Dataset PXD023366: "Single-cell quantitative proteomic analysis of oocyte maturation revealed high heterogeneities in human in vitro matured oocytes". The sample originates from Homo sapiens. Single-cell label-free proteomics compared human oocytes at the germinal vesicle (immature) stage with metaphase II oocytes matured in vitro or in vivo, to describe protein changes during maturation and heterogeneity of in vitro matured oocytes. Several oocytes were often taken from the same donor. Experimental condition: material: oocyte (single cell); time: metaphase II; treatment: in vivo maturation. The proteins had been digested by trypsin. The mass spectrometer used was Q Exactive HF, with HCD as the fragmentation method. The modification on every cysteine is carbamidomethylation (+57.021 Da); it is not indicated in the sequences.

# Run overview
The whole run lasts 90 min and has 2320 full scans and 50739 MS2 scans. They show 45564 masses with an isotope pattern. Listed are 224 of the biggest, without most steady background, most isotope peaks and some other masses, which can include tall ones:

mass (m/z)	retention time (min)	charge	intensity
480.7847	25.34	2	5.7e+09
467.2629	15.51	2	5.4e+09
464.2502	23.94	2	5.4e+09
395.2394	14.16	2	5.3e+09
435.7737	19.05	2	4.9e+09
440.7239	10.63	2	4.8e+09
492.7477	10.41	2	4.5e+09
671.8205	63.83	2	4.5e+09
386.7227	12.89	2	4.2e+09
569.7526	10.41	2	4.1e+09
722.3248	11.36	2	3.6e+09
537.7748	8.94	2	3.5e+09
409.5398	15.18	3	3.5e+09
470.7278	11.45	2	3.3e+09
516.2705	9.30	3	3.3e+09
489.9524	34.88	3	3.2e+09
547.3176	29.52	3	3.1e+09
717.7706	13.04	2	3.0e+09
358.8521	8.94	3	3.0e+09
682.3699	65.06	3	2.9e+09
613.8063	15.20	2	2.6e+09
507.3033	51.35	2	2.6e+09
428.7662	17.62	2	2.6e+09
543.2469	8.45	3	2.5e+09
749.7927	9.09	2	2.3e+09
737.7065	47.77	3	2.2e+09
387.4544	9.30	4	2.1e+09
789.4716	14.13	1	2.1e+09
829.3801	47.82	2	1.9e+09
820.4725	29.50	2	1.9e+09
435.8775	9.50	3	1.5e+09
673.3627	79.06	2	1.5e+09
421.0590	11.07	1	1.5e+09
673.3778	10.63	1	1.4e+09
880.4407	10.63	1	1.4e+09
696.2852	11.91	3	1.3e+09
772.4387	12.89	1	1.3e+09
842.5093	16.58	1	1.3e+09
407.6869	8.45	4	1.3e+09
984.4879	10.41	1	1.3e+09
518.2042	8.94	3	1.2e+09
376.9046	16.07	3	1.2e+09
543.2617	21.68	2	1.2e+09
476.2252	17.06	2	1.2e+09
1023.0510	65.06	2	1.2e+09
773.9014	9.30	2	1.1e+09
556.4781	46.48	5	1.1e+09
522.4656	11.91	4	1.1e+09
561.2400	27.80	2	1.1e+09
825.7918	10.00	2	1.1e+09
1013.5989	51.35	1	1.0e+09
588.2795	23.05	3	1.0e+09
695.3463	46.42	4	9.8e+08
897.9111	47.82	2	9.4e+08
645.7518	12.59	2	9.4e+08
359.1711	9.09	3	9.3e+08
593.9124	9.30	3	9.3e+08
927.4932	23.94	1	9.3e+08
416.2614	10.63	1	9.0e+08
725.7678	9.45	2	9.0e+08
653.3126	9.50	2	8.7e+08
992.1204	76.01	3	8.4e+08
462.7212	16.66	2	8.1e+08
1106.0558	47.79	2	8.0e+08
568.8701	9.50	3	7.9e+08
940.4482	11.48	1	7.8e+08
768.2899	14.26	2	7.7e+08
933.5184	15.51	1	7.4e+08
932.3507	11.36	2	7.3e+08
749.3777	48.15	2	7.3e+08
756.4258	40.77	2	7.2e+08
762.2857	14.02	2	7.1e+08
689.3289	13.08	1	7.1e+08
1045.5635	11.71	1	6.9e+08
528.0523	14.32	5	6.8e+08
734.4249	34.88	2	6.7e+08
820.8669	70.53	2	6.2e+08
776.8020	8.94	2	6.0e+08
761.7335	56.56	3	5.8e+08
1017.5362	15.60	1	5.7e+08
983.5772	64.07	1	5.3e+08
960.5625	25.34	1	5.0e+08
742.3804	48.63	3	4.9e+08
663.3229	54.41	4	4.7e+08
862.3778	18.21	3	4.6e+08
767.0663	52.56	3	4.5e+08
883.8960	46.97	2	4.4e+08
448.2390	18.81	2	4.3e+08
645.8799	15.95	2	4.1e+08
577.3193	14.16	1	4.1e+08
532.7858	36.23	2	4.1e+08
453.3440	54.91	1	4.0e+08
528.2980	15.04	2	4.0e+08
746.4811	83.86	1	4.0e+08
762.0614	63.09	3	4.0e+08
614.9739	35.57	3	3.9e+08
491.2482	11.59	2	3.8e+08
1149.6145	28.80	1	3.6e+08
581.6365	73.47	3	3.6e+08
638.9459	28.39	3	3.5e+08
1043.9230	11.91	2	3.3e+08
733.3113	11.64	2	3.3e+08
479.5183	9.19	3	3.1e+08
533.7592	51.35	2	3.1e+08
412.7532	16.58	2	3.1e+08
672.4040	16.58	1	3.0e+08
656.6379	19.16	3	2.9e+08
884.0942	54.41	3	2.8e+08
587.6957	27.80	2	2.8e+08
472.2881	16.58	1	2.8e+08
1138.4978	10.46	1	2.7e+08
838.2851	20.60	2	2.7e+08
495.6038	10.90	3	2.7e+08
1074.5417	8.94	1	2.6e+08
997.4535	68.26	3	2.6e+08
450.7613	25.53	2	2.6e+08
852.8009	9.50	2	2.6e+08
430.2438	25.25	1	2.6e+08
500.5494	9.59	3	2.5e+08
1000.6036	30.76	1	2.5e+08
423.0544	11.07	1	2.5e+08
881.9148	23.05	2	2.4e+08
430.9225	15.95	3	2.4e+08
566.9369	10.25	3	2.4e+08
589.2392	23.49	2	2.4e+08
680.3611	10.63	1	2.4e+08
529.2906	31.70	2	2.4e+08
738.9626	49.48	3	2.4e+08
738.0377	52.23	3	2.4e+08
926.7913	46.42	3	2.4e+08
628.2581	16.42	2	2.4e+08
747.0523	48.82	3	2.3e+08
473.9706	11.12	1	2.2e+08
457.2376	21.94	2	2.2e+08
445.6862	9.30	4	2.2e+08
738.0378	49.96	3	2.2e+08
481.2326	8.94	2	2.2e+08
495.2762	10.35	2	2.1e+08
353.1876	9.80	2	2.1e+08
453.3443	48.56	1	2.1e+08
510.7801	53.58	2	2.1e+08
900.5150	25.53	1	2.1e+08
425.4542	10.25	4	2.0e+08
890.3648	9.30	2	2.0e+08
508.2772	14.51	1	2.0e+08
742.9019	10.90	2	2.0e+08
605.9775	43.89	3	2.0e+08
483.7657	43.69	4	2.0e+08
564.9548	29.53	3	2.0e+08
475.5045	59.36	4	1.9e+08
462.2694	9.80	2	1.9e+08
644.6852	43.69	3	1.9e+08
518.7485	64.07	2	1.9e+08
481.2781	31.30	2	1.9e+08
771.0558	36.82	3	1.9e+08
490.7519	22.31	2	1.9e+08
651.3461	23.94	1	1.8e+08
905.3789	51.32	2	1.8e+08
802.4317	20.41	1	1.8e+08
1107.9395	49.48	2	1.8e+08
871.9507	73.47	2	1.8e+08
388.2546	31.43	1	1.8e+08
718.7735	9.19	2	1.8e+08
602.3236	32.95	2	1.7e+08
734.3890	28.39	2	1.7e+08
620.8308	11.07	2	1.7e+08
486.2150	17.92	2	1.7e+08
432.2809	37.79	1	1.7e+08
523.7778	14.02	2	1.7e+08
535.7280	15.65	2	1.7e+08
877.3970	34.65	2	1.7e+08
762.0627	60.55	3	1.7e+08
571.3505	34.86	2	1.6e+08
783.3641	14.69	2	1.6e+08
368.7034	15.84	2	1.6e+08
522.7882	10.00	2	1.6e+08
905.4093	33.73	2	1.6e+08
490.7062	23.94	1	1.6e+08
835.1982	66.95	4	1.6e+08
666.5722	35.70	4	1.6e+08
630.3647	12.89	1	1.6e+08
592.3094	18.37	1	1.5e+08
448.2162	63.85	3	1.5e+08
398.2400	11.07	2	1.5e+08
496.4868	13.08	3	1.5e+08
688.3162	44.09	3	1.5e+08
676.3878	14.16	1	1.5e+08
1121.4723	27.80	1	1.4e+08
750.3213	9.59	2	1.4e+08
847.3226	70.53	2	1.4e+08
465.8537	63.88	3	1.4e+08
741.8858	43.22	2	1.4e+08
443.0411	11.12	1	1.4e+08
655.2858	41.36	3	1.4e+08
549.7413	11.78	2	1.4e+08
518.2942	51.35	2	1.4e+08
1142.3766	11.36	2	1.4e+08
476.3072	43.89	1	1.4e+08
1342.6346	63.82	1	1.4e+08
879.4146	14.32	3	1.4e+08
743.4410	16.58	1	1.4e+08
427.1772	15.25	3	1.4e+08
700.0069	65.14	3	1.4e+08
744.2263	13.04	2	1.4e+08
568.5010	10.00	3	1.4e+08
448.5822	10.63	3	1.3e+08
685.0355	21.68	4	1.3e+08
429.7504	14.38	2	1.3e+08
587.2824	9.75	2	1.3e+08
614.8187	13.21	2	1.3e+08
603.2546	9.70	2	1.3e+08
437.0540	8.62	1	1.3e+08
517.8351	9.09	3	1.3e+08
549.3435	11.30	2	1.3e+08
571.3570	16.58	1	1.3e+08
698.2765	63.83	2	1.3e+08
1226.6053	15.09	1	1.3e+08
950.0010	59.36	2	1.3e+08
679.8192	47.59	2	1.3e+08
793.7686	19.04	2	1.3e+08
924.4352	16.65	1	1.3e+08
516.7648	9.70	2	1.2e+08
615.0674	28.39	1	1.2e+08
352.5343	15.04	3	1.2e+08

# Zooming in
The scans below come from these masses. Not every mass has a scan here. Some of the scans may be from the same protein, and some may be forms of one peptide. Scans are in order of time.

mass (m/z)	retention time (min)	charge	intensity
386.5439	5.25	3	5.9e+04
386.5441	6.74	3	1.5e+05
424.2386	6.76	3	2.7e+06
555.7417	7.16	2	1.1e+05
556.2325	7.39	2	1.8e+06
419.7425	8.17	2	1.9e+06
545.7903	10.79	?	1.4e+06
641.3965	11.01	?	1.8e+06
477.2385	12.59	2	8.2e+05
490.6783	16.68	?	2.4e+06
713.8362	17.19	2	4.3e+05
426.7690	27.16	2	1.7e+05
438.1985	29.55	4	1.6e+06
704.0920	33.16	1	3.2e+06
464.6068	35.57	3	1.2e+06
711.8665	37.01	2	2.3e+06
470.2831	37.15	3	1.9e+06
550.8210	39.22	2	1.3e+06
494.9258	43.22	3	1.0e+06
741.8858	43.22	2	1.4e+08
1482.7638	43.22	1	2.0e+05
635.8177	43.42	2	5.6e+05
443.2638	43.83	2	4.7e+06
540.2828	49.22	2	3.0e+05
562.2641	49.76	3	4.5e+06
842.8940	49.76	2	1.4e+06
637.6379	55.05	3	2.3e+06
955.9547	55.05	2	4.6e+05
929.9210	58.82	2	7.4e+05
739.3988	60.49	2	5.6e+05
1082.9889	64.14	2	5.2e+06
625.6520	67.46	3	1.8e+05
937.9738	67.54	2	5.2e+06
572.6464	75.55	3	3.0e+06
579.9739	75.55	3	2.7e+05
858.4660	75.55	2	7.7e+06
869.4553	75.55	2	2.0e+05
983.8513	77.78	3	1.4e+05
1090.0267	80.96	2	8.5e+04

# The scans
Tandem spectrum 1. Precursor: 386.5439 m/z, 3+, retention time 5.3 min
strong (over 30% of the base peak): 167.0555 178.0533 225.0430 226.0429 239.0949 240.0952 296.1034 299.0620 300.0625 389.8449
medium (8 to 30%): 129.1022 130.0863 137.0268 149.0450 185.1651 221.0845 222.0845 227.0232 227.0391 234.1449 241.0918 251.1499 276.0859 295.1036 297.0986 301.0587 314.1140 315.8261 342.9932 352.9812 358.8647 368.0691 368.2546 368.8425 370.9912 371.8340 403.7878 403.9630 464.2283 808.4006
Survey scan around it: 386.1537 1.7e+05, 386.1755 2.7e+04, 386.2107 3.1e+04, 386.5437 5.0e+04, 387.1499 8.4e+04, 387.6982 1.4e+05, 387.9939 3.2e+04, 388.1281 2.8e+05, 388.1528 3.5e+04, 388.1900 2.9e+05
Hits:
- VLHTSKEESK, 0.50
Protein: Inactive protein-arginine deiminase type-6 (PADI6, Q6TGC4), if the peptide is right
Peak annotations:
ion	m/z
y1-18	129.1022
a2	185.1651
y8-18^2	464.2283
y7	808.4006
y2	234.1449
y1-17	130.0863
y8^3	315.8261

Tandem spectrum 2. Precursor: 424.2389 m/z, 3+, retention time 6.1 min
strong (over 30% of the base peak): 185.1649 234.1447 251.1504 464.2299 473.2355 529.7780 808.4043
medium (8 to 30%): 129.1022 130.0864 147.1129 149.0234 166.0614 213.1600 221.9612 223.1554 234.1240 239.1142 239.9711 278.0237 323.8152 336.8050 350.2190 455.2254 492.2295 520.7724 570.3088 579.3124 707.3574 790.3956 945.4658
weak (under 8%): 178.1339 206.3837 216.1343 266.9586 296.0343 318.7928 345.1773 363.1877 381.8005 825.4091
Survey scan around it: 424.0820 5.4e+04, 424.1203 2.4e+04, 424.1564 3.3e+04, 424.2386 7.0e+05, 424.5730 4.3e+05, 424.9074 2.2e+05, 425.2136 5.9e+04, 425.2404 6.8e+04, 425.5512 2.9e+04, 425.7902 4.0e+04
Hits:
- LVLHTSKEESK, 0.99
Protein: Inactive protein-arginine deiminase type-6 (PADI6, Q6TGC4)
Peak annotations:
ion	m/z
a2	185.1649
y8^2	473.2355
int. LH	251.1504
y7	808.4043
y8-18^2	464.2299
y9^2	529.7780
y2	234.1447
y1-18	129.1022
y9-18^2	520.7724
b2	213.1600
y6	707.3574
y10^2	579.3124
y1	147.1129
int. LH-28	223.1554
y1-17	130.0864
y7-18	790.3956
int. VLH	350.2190
int. HT	239.1142
y10-18^2	570.3088
y4	492.2295
y8	945.4658
y2-18	216.1343
y3-18	345.1773
y3	363.1877

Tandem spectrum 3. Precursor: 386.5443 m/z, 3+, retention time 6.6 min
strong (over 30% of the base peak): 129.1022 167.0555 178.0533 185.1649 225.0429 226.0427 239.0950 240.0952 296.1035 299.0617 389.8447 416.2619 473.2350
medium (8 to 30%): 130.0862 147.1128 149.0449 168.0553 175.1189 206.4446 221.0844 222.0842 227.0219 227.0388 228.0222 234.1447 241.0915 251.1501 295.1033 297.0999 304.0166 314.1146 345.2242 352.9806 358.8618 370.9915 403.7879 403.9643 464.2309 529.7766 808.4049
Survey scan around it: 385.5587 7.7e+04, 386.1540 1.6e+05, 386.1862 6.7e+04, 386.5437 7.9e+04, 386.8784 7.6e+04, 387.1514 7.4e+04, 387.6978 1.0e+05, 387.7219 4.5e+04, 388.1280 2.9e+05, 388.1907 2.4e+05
Compared with scan 2, the neutral mass is about 113.08 Da lighter. The two peak together, so the shorter may have broken off the longer in the ion source. The peaks in common include that scan's y1, y2, y7, y8^2 and y9^2.
Hits:
- VLHTSKEESK, 0.99
Protein: Inactive protein-arginine deiminase type-6 (PADI6, Q6TGC4)
Peak annotations:
ion	m/z
y1-18	129.1022
a2	185.1649
y8^2	473.2350
y8-18^2	464.2309
y2	234.1447
y7	808.4049
y1	147.1128
y1-17	130.0862
y9^2	529.7766

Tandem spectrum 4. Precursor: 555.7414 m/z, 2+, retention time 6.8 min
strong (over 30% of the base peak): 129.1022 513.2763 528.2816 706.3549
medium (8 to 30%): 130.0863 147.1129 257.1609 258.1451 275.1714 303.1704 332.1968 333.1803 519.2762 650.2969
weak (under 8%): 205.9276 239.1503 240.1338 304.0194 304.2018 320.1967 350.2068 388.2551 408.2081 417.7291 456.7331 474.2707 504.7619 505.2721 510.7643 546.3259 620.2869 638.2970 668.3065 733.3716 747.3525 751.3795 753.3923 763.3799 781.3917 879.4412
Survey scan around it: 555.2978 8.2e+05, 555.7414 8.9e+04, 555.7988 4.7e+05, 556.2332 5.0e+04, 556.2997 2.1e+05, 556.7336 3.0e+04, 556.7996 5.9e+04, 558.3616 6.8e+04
Hits:
- NGQVEM(+15.99)SSDK, 0.60
Protein: Inactive protein-arginine deiminase type-6 (PADI6, Q6TGC4), if the peptide is right
Peak annotations:
ion	m/z
y1-18	129.1022
y1	147.1129
y1-17	130.0863
y7-64	747.3525

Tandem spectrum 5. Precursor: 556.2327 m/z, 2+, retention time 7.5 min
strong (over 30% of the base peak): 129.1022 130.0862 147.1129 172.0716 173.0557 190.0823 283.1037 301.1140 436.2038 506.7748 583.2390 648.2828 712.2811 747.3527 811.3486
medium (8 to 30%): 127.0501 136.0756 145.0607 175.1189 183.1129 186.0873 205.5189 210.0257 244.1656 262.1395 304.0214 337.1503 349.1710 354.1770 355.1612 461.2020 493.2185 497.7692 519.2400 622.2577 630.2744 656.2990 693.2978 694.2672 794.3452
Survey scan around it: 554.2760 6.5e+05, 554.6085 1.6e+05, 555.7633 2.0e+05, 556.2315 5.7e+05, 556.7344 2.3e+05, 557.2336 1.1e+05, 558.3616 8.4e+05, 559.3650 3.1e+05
Hits:
- N(+0.98)GQVEM(+15.99)SSDK, 0.98
Protein: Inactive protein-arginine deiminase type-6 (PADI6, Q6TGC4)
Peak annotations:
ion	m/z
b3	301.1140
y6	712.2811
y1-18	129.1022
y7	811.3486
y1	147.1129
y6-64	648.2828
y7-64	747.3527
y5	583.2390
b3-18	283.1037
y1-17	130.0862
b2	173.0557
y4	436.2038
y8-18^2	461.2020
a2	145.0607
y5-64	519.2400
int. GQ	186.0873
y6-18	694.2672
y3	349.1710
y2	262.1395

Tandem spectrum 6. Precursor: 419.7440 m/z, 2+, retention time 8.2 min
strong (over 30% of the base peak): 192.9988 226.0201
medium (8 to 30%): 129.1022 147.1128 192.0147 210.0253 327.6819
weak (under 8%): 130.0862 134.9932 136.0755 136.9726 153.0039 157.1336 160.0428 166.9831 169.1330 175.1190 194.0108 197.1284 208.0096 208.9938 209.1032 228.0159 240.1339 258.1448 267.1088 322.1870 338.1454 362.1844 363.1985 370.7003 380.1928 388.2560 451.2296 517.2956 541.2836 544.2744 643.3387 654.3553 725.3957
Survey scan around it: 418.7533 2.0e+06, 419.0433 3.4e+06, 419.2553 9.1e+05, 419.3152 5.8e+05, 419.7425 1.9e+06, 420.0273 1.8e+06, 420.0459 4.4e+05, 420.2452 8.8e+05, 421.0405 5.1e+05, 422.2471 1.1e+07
Hits:
- ELAHIQK, 0.65
- LEAHIQK, 0.10
Two adjacent residues could be the other way round.
Protein: Myosin-binding protein H (MYBPH, Q13203), if the peptide is right
Peak annotations for the first candidate:
ion	m/z
y1-18	129.1022
y1	147.1128
y1-17	130.0862
b4	451.2296
y3	388.2560
y2-17	258.1448

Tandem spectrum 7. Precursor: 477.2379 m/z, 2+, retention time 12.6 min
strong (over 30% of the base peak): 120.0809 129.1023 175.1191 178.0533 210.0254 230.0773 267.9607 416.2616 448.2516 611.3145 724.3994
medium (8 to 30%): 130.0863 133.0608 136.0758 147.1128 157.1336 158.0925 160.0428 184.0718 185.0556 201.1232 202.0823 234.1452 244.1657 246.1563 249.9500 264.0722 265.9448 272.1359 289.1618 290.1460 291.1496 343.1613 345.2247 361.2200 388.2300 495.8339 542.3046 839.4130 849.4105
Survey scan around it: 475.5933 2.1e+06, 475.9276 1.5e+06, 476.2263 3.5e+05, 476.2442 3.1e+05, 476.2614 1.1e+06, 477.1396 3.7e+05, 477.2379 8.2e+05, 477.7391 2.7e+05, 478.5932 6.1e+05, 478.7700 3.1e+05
Hits:
- NDIYSVSR, 0.99
Protein: ATP-dependent RNA helicase SUPV3L1, mitochondrial (SUPV3L1, Q8IYB8)
Peak annotations:
ion	m/z
y5	611.3145
y1	175.1191
b2	230.0773
y4	448.2516
y6	724.3994
imm(Y)	136.0758
a2	202.0823
b3	343.1613
y1-17	158.0925
y3	361.2200

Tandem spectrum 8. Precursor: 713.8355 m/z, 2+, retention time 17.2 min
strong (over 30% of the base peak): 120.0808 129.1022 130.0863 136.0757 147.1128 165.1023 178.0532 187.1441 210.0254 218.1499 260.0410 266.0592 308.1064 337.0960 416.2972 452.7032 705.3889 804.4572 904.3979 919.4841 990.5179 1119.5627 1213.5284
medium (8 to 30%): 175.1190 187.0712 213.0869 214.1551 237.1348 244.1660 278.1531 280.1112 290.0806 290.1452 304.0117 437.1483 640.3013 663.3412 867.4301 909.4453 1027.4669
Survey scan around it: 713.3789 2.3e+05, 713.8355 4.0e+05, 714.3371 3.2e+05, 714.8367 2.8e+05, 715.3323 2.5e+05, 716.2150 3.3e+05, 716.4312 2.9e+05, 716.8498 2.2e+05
Hits:
- FCEADVSSDLRK, 0.99
Protein: Histone PARylation factor 1 (HPF1, Q9NWY4) (or a close relative)
Peak annotations:
ion	m/z
y1-18	129.1022
imm(F)	120.0808
y1	147.1128
y10	1119.5627
b2	308.1064
y6	705.3889
y1-17	130.0863
y8	919.4841
y9	990.5179
y7	804.4572
y3	416.2972
y11^2	640.3013
b3	437.1483
a2	280.1112

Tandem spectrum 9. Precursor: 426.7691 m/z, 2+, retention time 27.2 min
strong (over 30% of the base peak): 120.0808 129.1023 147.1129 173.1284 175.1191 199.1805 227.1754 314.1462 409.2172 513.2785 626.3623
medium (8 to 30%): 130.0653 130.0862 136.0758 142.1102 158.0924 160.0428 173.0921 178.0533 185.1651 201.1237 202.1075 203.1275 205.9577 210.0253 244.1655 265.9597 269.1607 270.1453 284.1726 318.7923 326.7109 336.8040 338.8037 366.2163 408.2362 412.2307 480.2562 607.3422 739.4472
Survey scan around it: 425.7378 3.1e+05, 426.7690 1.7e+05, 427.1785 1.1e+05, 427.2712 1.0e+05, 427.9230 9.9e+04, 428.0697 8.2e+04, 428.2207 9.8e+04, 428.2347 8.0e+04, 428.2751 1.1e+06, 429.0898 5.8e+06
Hits:
- ILITGAHK, 0.99
Protein: Glucosamine-6-phosphate deaminase 2 (GNPDA2, Q8TDQ7) (or a close relative)
Peak annotations:
ion	m/z
a2	199.1805
y1-18	129.1023
y6	626.3623
b2	227.1754
y1	147.1129
y5	513.2785
y1-17	130.0862
y7	739.4472
y2	284.1726
y4	412.2307

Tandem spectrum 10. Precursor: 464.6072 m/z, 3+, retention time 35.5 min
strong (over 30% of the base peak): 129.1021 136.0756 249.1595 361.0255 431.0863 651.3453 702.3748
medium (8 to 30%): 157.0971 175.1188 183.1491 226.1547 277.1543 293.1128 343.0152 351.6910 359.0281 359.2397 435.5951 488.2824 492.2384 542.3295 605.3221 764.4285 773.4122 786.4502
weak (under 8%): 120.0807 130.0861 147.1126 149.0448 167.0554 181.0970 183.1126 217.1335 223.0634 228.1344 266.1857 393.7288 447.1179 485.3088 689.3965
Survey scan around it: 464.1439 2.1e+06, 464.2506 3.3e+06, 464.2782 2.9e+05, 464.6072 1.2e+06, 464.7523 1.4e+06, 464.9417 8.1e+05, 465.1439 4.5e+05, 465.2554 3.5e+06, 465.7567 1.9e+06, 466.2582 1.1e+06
Hits: unidentified

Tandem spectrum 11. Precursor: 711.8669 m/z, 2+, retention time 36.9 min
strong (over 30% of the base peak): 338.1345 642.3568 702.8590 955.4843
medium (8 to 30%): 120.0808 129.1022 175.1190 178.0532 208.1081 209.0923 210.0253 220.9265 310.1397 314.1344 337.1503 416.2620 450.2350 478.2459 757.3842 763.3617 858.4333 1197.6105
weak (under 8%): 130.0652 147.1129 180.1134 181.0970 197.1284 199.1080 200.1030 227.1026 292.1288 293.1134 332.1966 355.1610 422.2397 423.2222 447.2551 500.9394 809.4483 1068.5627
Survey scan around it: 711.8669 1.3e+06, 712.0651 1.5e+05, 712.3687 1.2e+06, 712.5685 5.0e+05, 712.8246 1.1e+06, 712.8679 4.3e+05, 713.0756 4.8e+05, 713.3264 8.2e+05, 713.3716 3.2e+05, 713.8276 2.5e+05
Hits:
- QPELPTDPEGALR, 0.99
Protein: Protein phosphatase 1F (PPM1F, P49593)
Peak annotations:
ion	m/z
y6	642.3568
y9	955.4843
prec-18^2	702.8590
b3-17	338.1345
b2-18	208.1081
b7-18	763.3617
y9^2	478.2459
b2-17	209.0923
b4-18	450.2350
y1	175.1190
y4	416.2620
y11	1197.6105
b3-18	337.1503
y7	757.3842
int. PTD	314.1344
y8	858.4333
int. PT-18	181.0970
b3	355.1610
int. PT	199.1080
int. PE	227.1026
y10	1068.5627

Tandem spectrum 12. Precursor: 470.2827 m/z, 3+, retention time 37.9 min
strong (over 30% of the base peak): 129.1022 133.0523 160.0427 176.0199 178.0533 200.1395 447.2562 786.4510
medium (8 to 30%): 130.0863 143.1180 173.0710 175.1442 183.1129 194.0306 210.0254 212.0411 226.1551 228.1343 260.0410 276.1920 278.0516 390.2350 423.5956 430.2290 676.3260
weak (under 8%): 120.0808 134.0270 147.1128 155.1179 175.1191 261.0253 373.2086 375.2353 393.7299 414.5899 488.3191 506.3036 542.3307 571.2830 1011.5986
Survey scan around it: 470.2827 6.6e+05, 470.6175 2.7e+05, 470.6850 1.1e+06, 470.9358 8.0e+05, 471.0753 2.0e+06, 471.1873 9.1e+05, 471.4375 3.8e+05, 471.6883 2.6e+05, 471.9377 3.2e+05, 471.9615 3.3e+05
Hits:
- NLGIPKPFGPQIK, 0.90
Protein: Inactive protein-arginine deiminase type-6 (PADI6, Q6TGC4)
Peak annotations:
ion	m/z
y1-18	129.1022
y7	786.4510
a2	200.1395
y1-17	130.0863
b2	228.1343
y9^2	506.3036
y1	147.1128
imm(F)	120.0808
y9	1011.5986
y5	542.3307
y7^2	393.7299

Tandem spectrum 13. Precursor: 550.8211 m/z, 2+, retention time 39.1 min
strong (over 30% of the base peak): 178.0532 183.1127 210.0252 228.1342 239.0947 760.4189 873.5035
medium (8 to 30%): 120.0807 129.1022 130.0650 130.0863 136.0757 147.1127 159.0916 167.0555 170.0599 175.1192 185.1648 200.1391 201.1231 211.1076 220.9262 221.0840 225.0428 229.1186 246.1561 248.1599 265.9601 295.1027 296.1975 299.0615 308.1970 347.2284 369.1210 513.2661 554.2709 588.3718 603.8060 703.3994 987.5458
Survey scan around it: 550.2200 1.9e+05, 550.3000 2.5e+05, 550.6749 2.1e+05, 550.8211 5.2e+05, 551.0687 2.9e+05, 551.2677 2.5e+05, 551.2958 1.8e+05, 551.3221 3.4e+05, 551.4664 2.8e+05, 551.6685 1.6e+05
Hits:
- LNIGDLQVTK, 0.99
Protein: 26S proteasome non-ATPase regulatory subunit 13 (PSMD13, Q9UNM6)
Peak annotations:
ion	m/z
b2	228.1342
y7	760.4189
y8	873.5035
int. VT-18	183.1127
a2	200.1391
y1-18	129.1022
b2-17	211.1076
y5	588.3718
y1	147.1127
y3	347.2284
y6	703.3994
y2	248.1599
y1-17	130.0863
int. VT	201.1231
b5	513.2661
y9	987.5458
int. DL	229.1186

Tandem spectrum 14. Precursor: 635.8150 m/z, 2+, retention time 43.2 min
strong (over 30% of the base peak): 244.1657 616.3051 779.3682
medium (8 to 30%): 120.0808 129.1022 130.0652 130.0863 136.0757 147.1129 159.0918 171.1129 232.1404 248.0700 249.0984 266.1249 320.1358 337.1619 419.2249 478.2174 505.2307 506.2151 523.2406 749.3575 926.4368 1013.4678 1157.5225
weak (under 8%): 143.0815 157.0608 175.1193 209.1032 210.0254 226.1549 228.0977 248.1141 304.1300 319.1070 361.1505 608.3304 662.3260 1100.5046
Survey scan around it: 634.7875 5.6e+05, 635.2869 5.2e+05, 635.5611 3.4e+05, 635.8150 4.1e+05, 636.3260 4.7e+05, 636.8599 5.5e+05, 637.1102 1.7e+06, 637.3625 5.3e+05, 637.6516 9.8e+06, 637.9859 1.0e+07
Hits:
- IGSSFYPSAEGR, 0.90
Protein: Inactive protein-arginine deiminase type-6 (PADI6, Q6TGC4)
Peak annotations:
ion	m/z
y6	616.3051
y7	779.3682
imm(F)	120.0808
y8	926.4368
y11	1157.5225
b2	171.1129
y2	232.1404
y9	1013.4678
imm(Y)	136.0757
y10	1100.5046
y1	175.1193

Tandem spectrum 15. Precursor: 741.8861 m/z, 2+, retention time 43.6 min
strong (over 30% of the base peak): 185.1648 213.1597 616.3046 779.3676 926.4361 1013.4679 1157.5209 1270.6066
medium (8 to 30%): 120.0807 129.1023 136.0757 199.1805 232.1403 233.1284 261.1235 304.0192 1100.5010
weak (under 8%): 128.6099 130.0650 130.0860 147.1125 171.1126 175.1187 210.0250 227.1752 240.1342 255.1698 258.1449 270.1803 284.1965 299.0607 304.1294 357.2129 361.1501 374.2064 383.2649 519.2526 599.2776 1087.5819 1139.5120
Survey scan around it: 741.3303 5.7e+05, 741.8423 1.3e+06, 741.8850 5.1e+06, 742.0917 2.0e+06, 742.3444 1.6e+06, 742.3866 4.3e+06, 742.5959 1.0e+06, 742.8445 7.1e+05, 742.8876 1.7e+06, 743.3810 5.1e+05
Relative to scan 14, the neutral mass is about 212.14 Da heavier. Recurring here: scan 14's y1, y2, y6, y7, y8, y9, y10 and y11. Shifted by that mass: scan 14's b2 to 383.2649 (b4 here).
Hits:
- VLIGSSFYPSAEGR, 0.99
Protein: Inactive protein-arginine deiminase type-6 (PADI6, Q6TGC4)
Peak annotations:
ion	m/z
y11	1157.5209
y6	616.3046
b2	213.1597
a2	185.1648
y7	779.3676
y12	1270.6066
y8	926.4361
y9	1013.4679
y10	1100.5010
imm(Y)	136.0757
int. YP-28	233.1284
y2	232.1403
int. YP	261.1235
imm(F)	120.0807
int. LI-28	199.1805
y11-18	1139.5120
int. IG	171.1126
y6-17	599.2776
int. IGS-18	240.1342
int. LI	227.1752
int. IGS	258.1449
y1	175.1187
y5	519.2526
int. LIG	284.1965
b4	383.2649

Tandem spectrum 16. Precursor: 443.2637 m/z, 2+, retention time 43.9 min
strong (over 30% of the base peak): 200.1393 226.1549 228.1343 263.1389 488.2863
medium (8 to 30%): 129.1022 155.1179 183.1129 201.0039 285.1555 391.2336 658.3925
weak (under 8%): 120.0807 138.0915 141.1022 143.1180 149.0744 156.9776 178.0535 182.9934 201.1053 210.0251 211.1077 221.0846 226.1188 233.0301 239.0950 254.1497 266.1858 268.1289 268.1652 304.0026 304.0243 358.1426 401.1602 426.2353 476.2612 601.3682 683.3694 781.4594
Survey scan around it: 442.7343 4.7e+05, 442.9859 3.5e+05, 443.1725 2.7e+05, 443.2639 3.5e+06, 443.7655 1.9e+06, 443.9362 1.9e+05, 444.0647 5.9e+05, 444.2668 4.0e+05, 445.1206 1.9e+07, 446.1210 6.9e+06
Against scan 12, the neutral mass is about 523.31 Da lighter. The peaks in common include scan 12's b2. Shifted by that mass: scan 12's y7 to 263.1389 (y2 here), y9 to 488.2863 (y4 here).
Hits:
- NLGIPKPF, 0.99
Protein: Inactive protein-arginine deiminase type-6 (PADI6, Q6TGC4)
Peak annotations:
ion	m/z
int. PK	226.1549
a2	200.1393
y2	263.1389
b2	228.1343
y4	488.2863
b3	285.1555
y6	658.3925
y3	391.2336
b2-17	211.1077
imm(F)	120.0807
int. GIP	268.1652
b3-17	268.1289
y5	601.3682

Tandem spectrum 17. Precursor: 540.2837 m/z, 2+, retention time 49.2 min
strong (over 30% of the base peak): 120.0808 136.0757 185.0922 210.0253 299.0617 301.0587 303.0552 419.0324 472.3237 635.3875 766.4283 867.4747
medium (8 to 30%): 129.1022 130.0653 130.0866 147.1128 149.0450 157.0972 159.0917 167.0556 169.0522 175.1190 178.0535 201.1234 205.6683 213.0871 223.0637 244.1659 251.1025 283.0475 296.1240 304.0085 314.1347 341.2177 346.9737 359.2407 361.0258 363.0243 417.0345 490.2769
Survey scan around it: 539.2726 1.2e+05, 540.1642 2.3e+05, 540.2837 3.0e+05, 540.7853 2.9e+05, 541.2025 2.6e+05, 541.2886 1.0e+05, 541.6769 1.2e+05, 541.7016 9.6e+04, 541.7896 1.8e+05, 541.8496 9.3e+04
Hits:
- DPTMYLALR, 0.99
Protein: Lysine-specific histone demethylase 2 (KDM1B, Q8NB78)
Peak annotations:
ion	m/z
y5	635.3875
imm(Y)	136.0757
y6	766.4283
y7	867.4747
y4	472.3237
a2	185.0922
y1	175.1190
b3	314.1347
b3-18	296.1240
b2	213.0871
y3	359.2407

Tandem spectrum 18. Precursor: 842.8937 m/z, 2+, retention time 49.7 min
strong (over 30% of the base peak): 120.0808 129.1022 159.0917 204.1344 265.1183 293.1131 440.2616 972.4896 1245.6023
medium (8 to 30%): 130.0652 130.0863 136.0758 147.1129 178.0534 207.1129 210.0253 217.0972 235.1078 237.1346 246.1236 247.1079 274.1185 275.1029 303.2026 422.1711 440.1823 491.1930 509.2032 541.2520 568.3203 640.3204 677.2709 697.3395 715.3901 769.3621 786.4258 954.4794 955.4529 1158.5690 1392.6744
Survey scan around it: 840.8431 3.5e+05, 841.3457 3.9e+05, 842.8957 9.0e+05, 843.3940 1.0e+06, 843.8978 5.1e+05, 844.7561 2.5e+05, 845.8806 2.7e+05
Hits:
- EYFSWEGAFQHVGK, 0.99
Protein: Elongation factor 1-gamma (EEF1G, P26641)
Peak annotations:
ion	m/z
a2	265.1183
imm(F)	120.0808
b2	293.1131
y9	972.4896
imm(W)	159.0917
y4	440.2616
y2	204.1344
y1-18	129.1022
y11	1245.6023
y10	1158.5690
y6	715.3901
y3	303.2026
b2-18	275.1029
b4-18	509.2032
imm(Y)	136.0758
int. FS	235.1078
int. HV	237.1346
int. SW	274.1185
b3-18	422.1711
y13-18^2	769.3621
y1	147.1129
y9-18	954.4794
b3	440.1823
int. FS-28	207.1129
int. FS-18	217.0972
y5	568.3203
int. SW-28	246.1236
y12	1392.6744
y7	786.4258
y1-17	130.0863

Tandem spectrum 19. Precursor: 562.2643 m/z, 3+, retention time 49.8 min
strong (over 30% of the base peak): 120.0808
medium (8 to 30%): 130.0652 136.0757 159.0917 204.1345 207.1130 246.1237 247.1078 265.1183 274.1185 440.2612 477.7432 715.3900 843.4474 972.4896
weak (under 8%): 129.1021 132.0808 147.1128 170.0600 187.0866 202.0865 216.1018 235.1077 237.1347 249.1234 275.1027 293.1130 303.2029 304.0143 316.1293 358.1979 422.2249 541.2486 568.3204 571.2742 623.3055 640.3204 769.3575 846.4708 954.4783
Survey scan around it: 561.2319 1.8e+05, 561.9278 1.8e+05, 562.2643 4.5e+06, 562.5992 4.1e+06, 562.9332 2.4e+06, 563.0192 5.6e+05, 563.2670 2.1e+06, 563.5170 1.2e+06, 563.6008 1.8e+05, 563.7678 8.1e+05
Same neutral mass as scan 18, at another charge and at about the same time. Recurring here: that scan's b2, y1, y2, y3, y4, y5, y6 and y9.
Hits:
- EYFSWEGAFQHVGK, 0.99
Protein: Elongation factor 1-gamma (EEF1G, P26641)
Peak annotations:
ion	m/z
imm(F)	120.0808
a2	265.1183
y8	843.4474
imm(W)	159.0917
imm(Y)	136.0757
int. SW-28	246.1237
int. SW	274.1185
y2	204.1345
y9	972.4896
y4	440.2612
y9-18^2	477.7432
y6	715.3900
int. FS-28	207.1130
y3	303.2029
y1-18	129.1021
y1	147.1128
y5	568.3204
int. WE	316.1293
int. HV	237.1347
y9-18	954.4783
y10-17^2	571.2742
y6^2	358.1979
int. FS	235.1077
b2-18	275.1027
b2	293.1130
y8^2	422.2249
y11^2	623.3055
y13-18^2	769.3575

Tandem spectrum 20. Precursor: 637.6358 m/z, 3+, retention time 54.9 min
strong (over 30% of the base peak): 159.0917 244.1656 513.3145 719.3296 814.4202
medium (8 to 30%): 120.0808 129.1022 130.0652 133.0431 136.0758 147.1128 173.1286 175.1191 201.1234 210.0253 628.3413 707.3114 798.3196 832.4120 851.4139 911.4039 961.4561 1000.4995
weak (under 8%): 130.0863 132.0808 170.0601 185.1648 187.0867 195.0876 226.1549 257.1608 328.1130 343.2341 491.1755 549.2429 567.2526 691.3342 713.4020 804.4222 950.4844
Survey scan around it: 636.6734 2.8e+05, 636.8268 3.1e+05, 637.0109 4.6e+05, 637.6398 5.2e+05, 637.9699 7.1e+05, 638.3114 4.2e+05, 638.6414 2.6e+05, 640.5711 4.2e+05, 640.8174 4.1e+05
Hits:
- GHEGSVACLWWDPIQR, 0.99
Protein: WD repeat and FYVE domain-containing protein 1 (WDFY1, Q8IWB7)
Peak annotations:
ion	m/z
y4	513.3145
imm(W)	159.0917
y6	814.4202
y5	628.3413
b9	911.4039
y7	1000.4995
b8	798.3196
y1	175.1191
imm(C(cam))	133.0431
b2	195.0876
b6	567.2526
y4^2	257.1608
b10^2	549.2429

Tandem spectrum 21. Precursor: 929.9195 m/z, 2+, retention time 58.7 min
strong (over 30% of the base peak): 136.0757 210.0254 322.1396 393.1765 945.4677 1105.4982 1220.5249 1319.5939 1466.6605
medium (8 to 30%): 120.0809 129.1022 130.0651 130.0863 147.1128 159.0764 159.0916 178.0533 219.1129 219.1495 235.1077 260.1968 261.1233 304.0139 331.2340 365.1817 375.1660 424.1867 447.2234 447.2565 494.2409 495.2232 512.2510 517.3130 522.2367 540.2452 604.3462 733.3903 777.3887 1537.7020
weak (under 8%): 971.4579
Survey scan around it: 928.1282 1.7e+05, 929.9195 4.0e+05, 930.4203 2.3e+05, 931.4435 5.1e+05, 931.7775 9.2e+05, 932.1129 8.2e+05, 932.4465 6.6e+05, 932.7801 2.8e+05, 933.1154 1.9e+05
Hits:
- TGYAFVDCPDESWALK, 0.99
Protein: Insulin-like growth factor 2 mRNA-binding protein 3 (IGF2BP3, O00425)
Peak annotations:
ion	m/z
imm(Y)	136.0757
y10	1220.5249
b3	322.1396
y8	945.4677
y11	1319.5939
y9	1105.4982
b4	393.1765
y12	1466.6605
imm(F)	120.0809
b5	540.2452
y1	147.1128
a5	512.2510
y6	733.3903
y1-18	129.1022
y5	604.3462
y4	517.3130
y3	331.2340
b5-18	522.2367
b4-18	375.1660
int. AF	219.1129
y13	1537.7020
y2	260.1968
imm(W)	159.0916
y1-17	130.0863
b2	159.0764
int. YA	235.1077
a4	365.1817

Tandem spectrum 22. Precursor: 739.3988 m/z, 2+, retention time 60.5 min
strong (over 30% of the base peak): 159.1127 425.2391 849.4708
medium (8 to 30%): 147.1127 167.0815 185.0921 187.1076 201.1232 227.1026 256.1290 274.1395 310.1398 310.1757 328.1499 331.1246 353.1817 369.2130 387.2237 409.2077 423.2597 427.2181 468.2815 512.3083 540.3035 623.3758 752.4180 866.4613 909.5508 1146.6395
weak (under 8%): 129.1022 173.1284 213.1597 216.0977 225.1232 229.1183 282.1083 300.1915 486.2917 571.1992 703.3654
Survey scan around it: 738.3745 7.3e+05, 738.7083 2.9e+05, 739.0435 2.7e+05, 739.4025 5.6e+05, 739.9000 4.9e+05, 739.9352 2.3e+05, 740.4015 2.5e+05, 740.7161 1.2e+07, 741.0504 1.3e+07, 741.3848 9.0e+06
Hits:
- ELQLQGFVDTVTK, 0.60
Protein: Inactive protein-arginine deiminase type-6 (PADI6, Q6TGC4), if the peptide is right
Peak annotations:
ion	m/z
b3-18	353.1817
y8	866.4613
y1	147.1127
y1-18	129.1022
b2-18	225.1232

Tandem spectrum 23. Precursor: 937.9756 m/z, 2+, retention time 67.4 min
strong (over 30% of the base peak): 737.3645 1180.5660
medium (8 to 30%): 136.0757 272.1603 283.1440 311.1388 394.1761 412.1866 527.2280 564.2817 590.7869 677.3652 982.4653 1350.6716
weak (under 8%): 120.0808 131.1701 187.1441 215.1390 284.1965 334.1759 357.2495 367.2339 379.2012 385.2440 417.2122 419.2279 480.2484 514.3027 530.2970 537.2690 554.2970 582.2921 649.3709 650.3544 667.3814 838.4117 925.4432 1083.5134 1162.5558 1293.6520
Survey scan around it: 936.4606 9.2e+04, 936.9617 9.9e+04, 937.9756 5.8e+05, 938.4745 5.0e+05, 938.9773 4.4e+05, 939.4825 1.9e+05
Hits:
- YFTLGLPTGSTPLGCYK, 0.99
Protein: Glucosamine-6-phosphate deaminase 2 (GNPDA2, Q8TDQ7) (or a close relative)
Peak annotations:
ion	m/z
y11	1180.5660
y6	737.3645
b3-18	394.1761
imm(Y)	136.0757
y13	1350.6716
b2	311.1388
a2	283.1440
b3	412.1866
int. TLG	272.1603
y9	982.4653
b6-18	677.3652
b5-18	564.2817
y4	527.2280
y11^2	590.7869
b5	582.2921
y11-18	1162.5558
y7	838.4117
y10	1083.5134
a5	554.2970
y12	1293.6520
imm(F)	120.0808
int. TL	215.1390
int. FTLG	419.2279
int. LGL	284.1965
y8	925.4432
int. TL-28	187.1441
int. TLGL	385.2440

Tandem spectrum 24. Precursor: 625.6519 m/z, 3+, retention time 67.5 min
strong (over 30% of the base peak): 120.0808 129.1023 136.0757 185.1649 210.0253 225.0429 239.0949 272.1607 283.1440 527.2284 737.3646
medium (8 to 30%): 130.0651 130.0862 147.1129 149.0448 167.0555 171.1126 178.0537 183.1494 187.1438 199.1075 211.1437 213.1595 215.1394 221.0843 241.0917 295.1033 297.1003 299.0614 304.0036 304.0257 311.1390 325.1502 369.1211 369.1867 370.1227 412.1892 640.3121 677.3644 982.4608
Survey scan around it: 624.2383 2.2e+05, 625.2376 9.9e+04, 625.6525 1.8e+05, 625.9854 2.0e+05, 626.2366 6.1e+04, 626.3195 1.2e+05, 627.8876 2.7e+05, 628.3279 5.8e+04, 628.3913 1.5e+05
The same neutral mass as scan 23, in a different charge state and at about the same time. Recurring here: that scan's b2, b3, y4, y6 and y9.
Hits:
- YFTLGLPTGSTPLGCYK, 0.90
Protein: Glucosamine-6-phosphate deaminase 2 (GNPDA2, Q8TDQ7) (or a close relative)
Peak annotations:
ion	m/z
imm(Y)	136.0757
y6	737.3646
imm(F)	120.0808
a2	283.1440
y4	527.2284
y1-18	129.1023
int. TLG	272.1607
y5	640.3121
y6^2	369.1867
y1	147.1129
b6-18	677.3644
int. LP-28	183.1494
int. TL	215.1394
b2	311.1390
int. LG	171.1126
b3	412.1892
int. PT	199.1075
y9	982.4608
int. TL-28	187.1438
int. LP	211.1437
y1-17	130.0862

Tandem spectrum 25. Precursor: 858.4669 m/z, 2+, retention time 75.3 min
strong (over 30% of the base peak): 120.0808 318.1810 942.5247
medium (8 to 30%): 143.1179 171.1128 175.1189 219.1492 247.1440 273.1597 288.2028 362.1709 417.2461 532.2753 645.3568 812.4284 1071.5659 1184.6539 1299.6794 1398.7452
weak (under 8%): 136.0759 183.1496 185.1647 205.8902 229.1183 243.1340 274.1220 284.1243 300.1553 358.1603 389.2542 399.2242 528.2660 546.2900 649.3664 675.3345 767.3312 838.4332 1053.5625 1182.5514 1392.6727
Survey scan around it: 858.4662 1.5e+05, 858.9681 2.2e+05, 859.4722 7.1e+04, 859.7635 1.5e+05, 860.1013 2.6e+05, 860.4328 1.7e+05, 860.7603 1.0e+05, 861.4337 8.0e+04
Hits:
- AVFVDLEPTVIDEIR, 0.99
Protein: Tubulin alpha-4A chain (TUBA4A, P68366)
Peak annotations:
ion	m/z
y8	942.5247
imm(F)	120.0808
b3	318.1810
b12	1299.6794
b10	1071.5659
int. FVD	362.1709
b2	171.1128
b11	1184.6539
int. VF-28	219.1492
a2	143.1179
b4	417.2461
b5	532.2753
b6	645.3568
y12	1398.7452
y2	288.2028
int. VF	247.1440
y1	175.1189
b10-18	1053.5625
int. DLE	358.1603
int. DL	229.1183
a4	389.2542
int. LE	243.1340

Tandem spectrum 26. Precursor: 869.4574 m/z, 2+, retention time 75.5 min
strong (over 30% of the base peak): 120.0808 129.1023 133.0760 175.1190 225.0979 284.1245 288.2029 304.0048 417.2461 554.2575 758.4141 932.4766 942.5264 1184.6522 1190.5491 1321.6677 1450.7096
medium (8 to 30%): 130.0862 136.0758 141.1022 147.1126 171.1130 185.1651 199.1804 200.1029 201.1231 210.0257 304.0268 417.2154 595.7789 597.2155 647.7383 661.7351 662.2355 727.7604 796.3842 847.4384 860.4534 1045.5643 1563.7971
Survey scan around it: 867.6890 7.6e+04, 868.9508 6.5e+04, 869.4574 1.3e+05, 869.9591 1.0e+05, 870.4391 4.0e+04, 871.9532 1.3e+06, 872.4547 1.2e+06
Against scan 25, this peptide measures about 21.98 Da heavier. The peaks in common include scan 25's b2, b4, y1, y2 and y8. Moved by the same mass: scan 25's b5 to 554.2575, b12 to 1321.6677.
Hits:
- AVFVDLEPTVIDEIR + a sodium ion in place of a proton (+21.982 Da) (site open), 0.90
Protein: Tubulin alpha-4A chain (TUBA4A, P68366)
Peak annotations:
ion	m/z
y2	288.2029
b12	1321.6677
y1	175.1190
b4	417.2461
b5	554.2575
imm(F)	120.0808
b13	1450.7096
y10	1184.6522
y8	942.5264
b7	796.3842
prec-18^2	860.4534
b2	171.1130
b14	1563.7971
int. TV	201.1231

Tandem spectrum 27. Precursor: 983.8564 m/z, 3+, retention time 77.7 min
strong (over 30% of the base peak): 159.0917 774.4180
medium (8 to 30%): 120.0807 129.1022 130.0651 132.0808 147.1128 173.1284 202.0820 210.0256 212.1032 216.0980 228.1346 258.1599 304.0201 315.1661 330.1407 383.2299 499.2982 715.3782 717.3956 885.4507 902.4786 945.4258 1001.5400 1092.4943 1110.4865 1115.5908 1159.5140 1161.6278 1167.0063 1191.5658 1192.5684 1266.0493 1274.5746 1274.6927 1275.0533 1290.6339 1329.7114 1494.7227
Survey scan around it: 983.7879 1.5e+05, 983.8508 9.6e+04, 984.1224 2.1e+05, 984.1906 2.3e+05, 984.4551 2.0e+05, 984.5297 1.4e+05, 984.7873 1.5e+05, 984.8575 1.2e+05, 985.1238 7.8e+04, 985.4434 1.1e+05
Hits:
- KVIFSEEITNLSQMTLNVQGPSCILK, 0.90
Protein: Inactive protein-arginine deiminase type-6 (PADI6, Q6TGC4)
Peak annotations:
ion	m/z
y7	774.4180
y8-17	885.4507
y10	1115.5908
y8	902.4786
y6	717.3956
y1-18	129.1022
y9	1001.5400
y1	147.1128
y12	1329.7114
b11	1274.6927
b10	1161.6278
int. NLS	315.1661
imm(F)	120.0807

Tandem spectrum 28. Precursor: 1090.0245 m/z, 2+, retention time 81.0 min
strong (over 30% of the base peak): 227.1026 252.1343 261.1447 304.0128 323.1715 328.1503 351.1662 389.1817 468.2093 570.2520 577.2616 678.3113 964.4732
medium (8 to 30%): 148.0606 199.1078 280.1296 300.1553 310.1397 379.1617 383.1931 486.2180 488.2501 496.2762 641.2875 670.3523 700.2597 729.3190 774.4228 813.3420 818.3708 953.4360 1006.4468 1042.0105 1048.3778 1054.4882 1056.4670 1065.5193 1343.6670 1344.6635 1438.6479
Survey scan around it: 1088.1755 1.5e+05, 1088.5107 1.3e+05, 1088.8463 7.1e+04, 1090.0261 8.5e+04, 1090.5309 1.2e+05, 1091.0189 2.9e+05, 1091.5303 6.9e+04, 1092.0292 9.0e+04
Hits:
- (-17.03)-QPAAPETSAPVNSGDPTTTILE, 0.90
Protein: Y-box-binding protein 2 (YBX2, Q9Y2T7)
Peak annotations:
ion	m/z
int. PET	328.1503
b4	351.1662
a4	323.1715
int. PVNSGD	570.2520
a3	252.1343
y2	261.1447
b6	577.2616
b7	678.3113
int. PET-18	310.1397
int. PETSA	486.2180
y13 M+1	1344.6635
int. PTT	300.1553
y7	774.4228
b3	280.1296
y1	148.0606
y13	1343.6670
b9-18	818.3708

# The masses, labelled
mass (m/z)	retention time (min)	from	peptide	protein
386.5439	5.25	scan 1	VLHTSKEESK (uncertain)	PADI6, if the peptide is right
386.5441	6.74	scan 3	VLHTSKEESK	PADI6
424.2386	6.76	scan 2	LVLHTSKEESK	PADI6
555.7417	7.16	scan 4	NGQVEM(+15.99)SSDK (uncertain)	PADI6, if the peptide is right
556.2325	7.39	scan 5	N(+0.98)GQVEM(+15.99)SSDK	PADI6
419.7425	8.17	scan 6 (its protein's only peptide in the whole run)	ELAHIQK (uncertain)	MYBPH, if the peptide is right (rests on one peptide)
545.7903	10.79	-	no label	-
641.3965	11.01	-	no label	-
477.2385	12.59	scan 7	NDIYSVSR	SUPV3L1
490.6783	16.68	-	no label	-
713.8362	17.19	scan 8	FCEADVSSDLRK	HPF1 (or a close relative)
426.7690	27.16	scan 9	ILITGAHK	GNPDA2 (or a close relative)
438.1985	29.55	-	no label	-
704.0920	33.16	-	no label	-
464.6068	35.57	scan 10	no label	-
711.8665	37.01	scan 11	QPELPTDPEGALR	PPM1F
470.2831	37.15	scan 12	NLGIPKPFGPQIK	PADI6
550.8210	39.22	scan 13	LNIGDLQVTK	PSMD13
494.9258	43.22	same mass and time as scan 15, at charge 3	VLIGSSFYPSAEGR	PADI6
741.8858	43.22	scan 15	VLIGSSFYPSAEGR	PADI6
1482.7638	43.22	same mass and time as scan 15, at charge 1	VLIGSSFYPSAEGR	PADI6
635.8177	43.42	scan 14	IGSSFYPSAEGR	PADI6
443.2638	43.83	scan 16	NLGIPKPF	PADI6
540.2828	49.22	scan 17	DPTMYLALR	KDM1B
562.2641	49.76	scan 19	EYFSWEGAFQHVGK	EEF1G
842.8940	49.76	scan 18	EYFSWEGAFQHVGK	EEF1G
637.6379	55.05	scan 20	GHEGSVACLWWDPIQR	WDFY1
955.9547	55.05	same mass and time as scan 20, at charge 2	GHEGSVACLWWDPIQR	WDFY1
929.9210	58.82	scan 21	TGYAFVDCPDESWALK	IGF2BP3
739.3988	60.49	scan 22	ELQLQGFVDTVTK (uncertain)	PADI6, if the peptide is right
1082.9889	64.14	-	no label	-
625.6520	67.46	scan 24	YFTLGLPTGSTPLGCYK	GNPDA2 (or a close relative)
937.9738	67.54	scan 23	YFTLGLPTGSTPLGCYK	GNPDA2 (or a close relative)
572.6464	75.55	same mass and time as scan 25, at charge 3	AVFVDLEPTVIDEIR	TUBA4A
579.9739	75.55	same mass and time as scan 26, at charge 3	AVFVDLEPTVIDEIR, carrying a sodium ion in place of a proton (+21.982 Da) at an undetermined site	TUBA4A
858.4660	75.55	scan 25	AVFVDLEPTVIDEIR	TUBA4A
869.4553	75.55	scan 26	AVFVDLEPTVIDEIR with a sodium ion in place of a proton (+21.982 Da); the site is not settled	TUBA4A
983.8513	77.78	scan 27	KVIFSEEITNLSQMTLNVQGPSCILK	PADI6
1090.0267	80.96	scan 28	(-17.03)-QPAAPETSAPVNSGDPTTTILE	YBX2

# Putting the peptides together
- Scans 2, 3, 5, 12, 14, 15, 16 and 27: 8 peptides of Inactive protein-arginine deiminase type-6 (PADI6, Q6TGC4). These scans cover residues 133-142, 179-204, 208-218, 437-450 and 626-638 of its 694 residues. Scans 1, 4 and 22 may belong here too.
- Scans 9, 23 and 24: 2 peptides of Glucosamine-6-phosphate deaminase 2 (GNPDA2, Q8TDQ7). These scans cover residues 34-50 and 201-208 of its 276 residues. Each could also come from a close relative.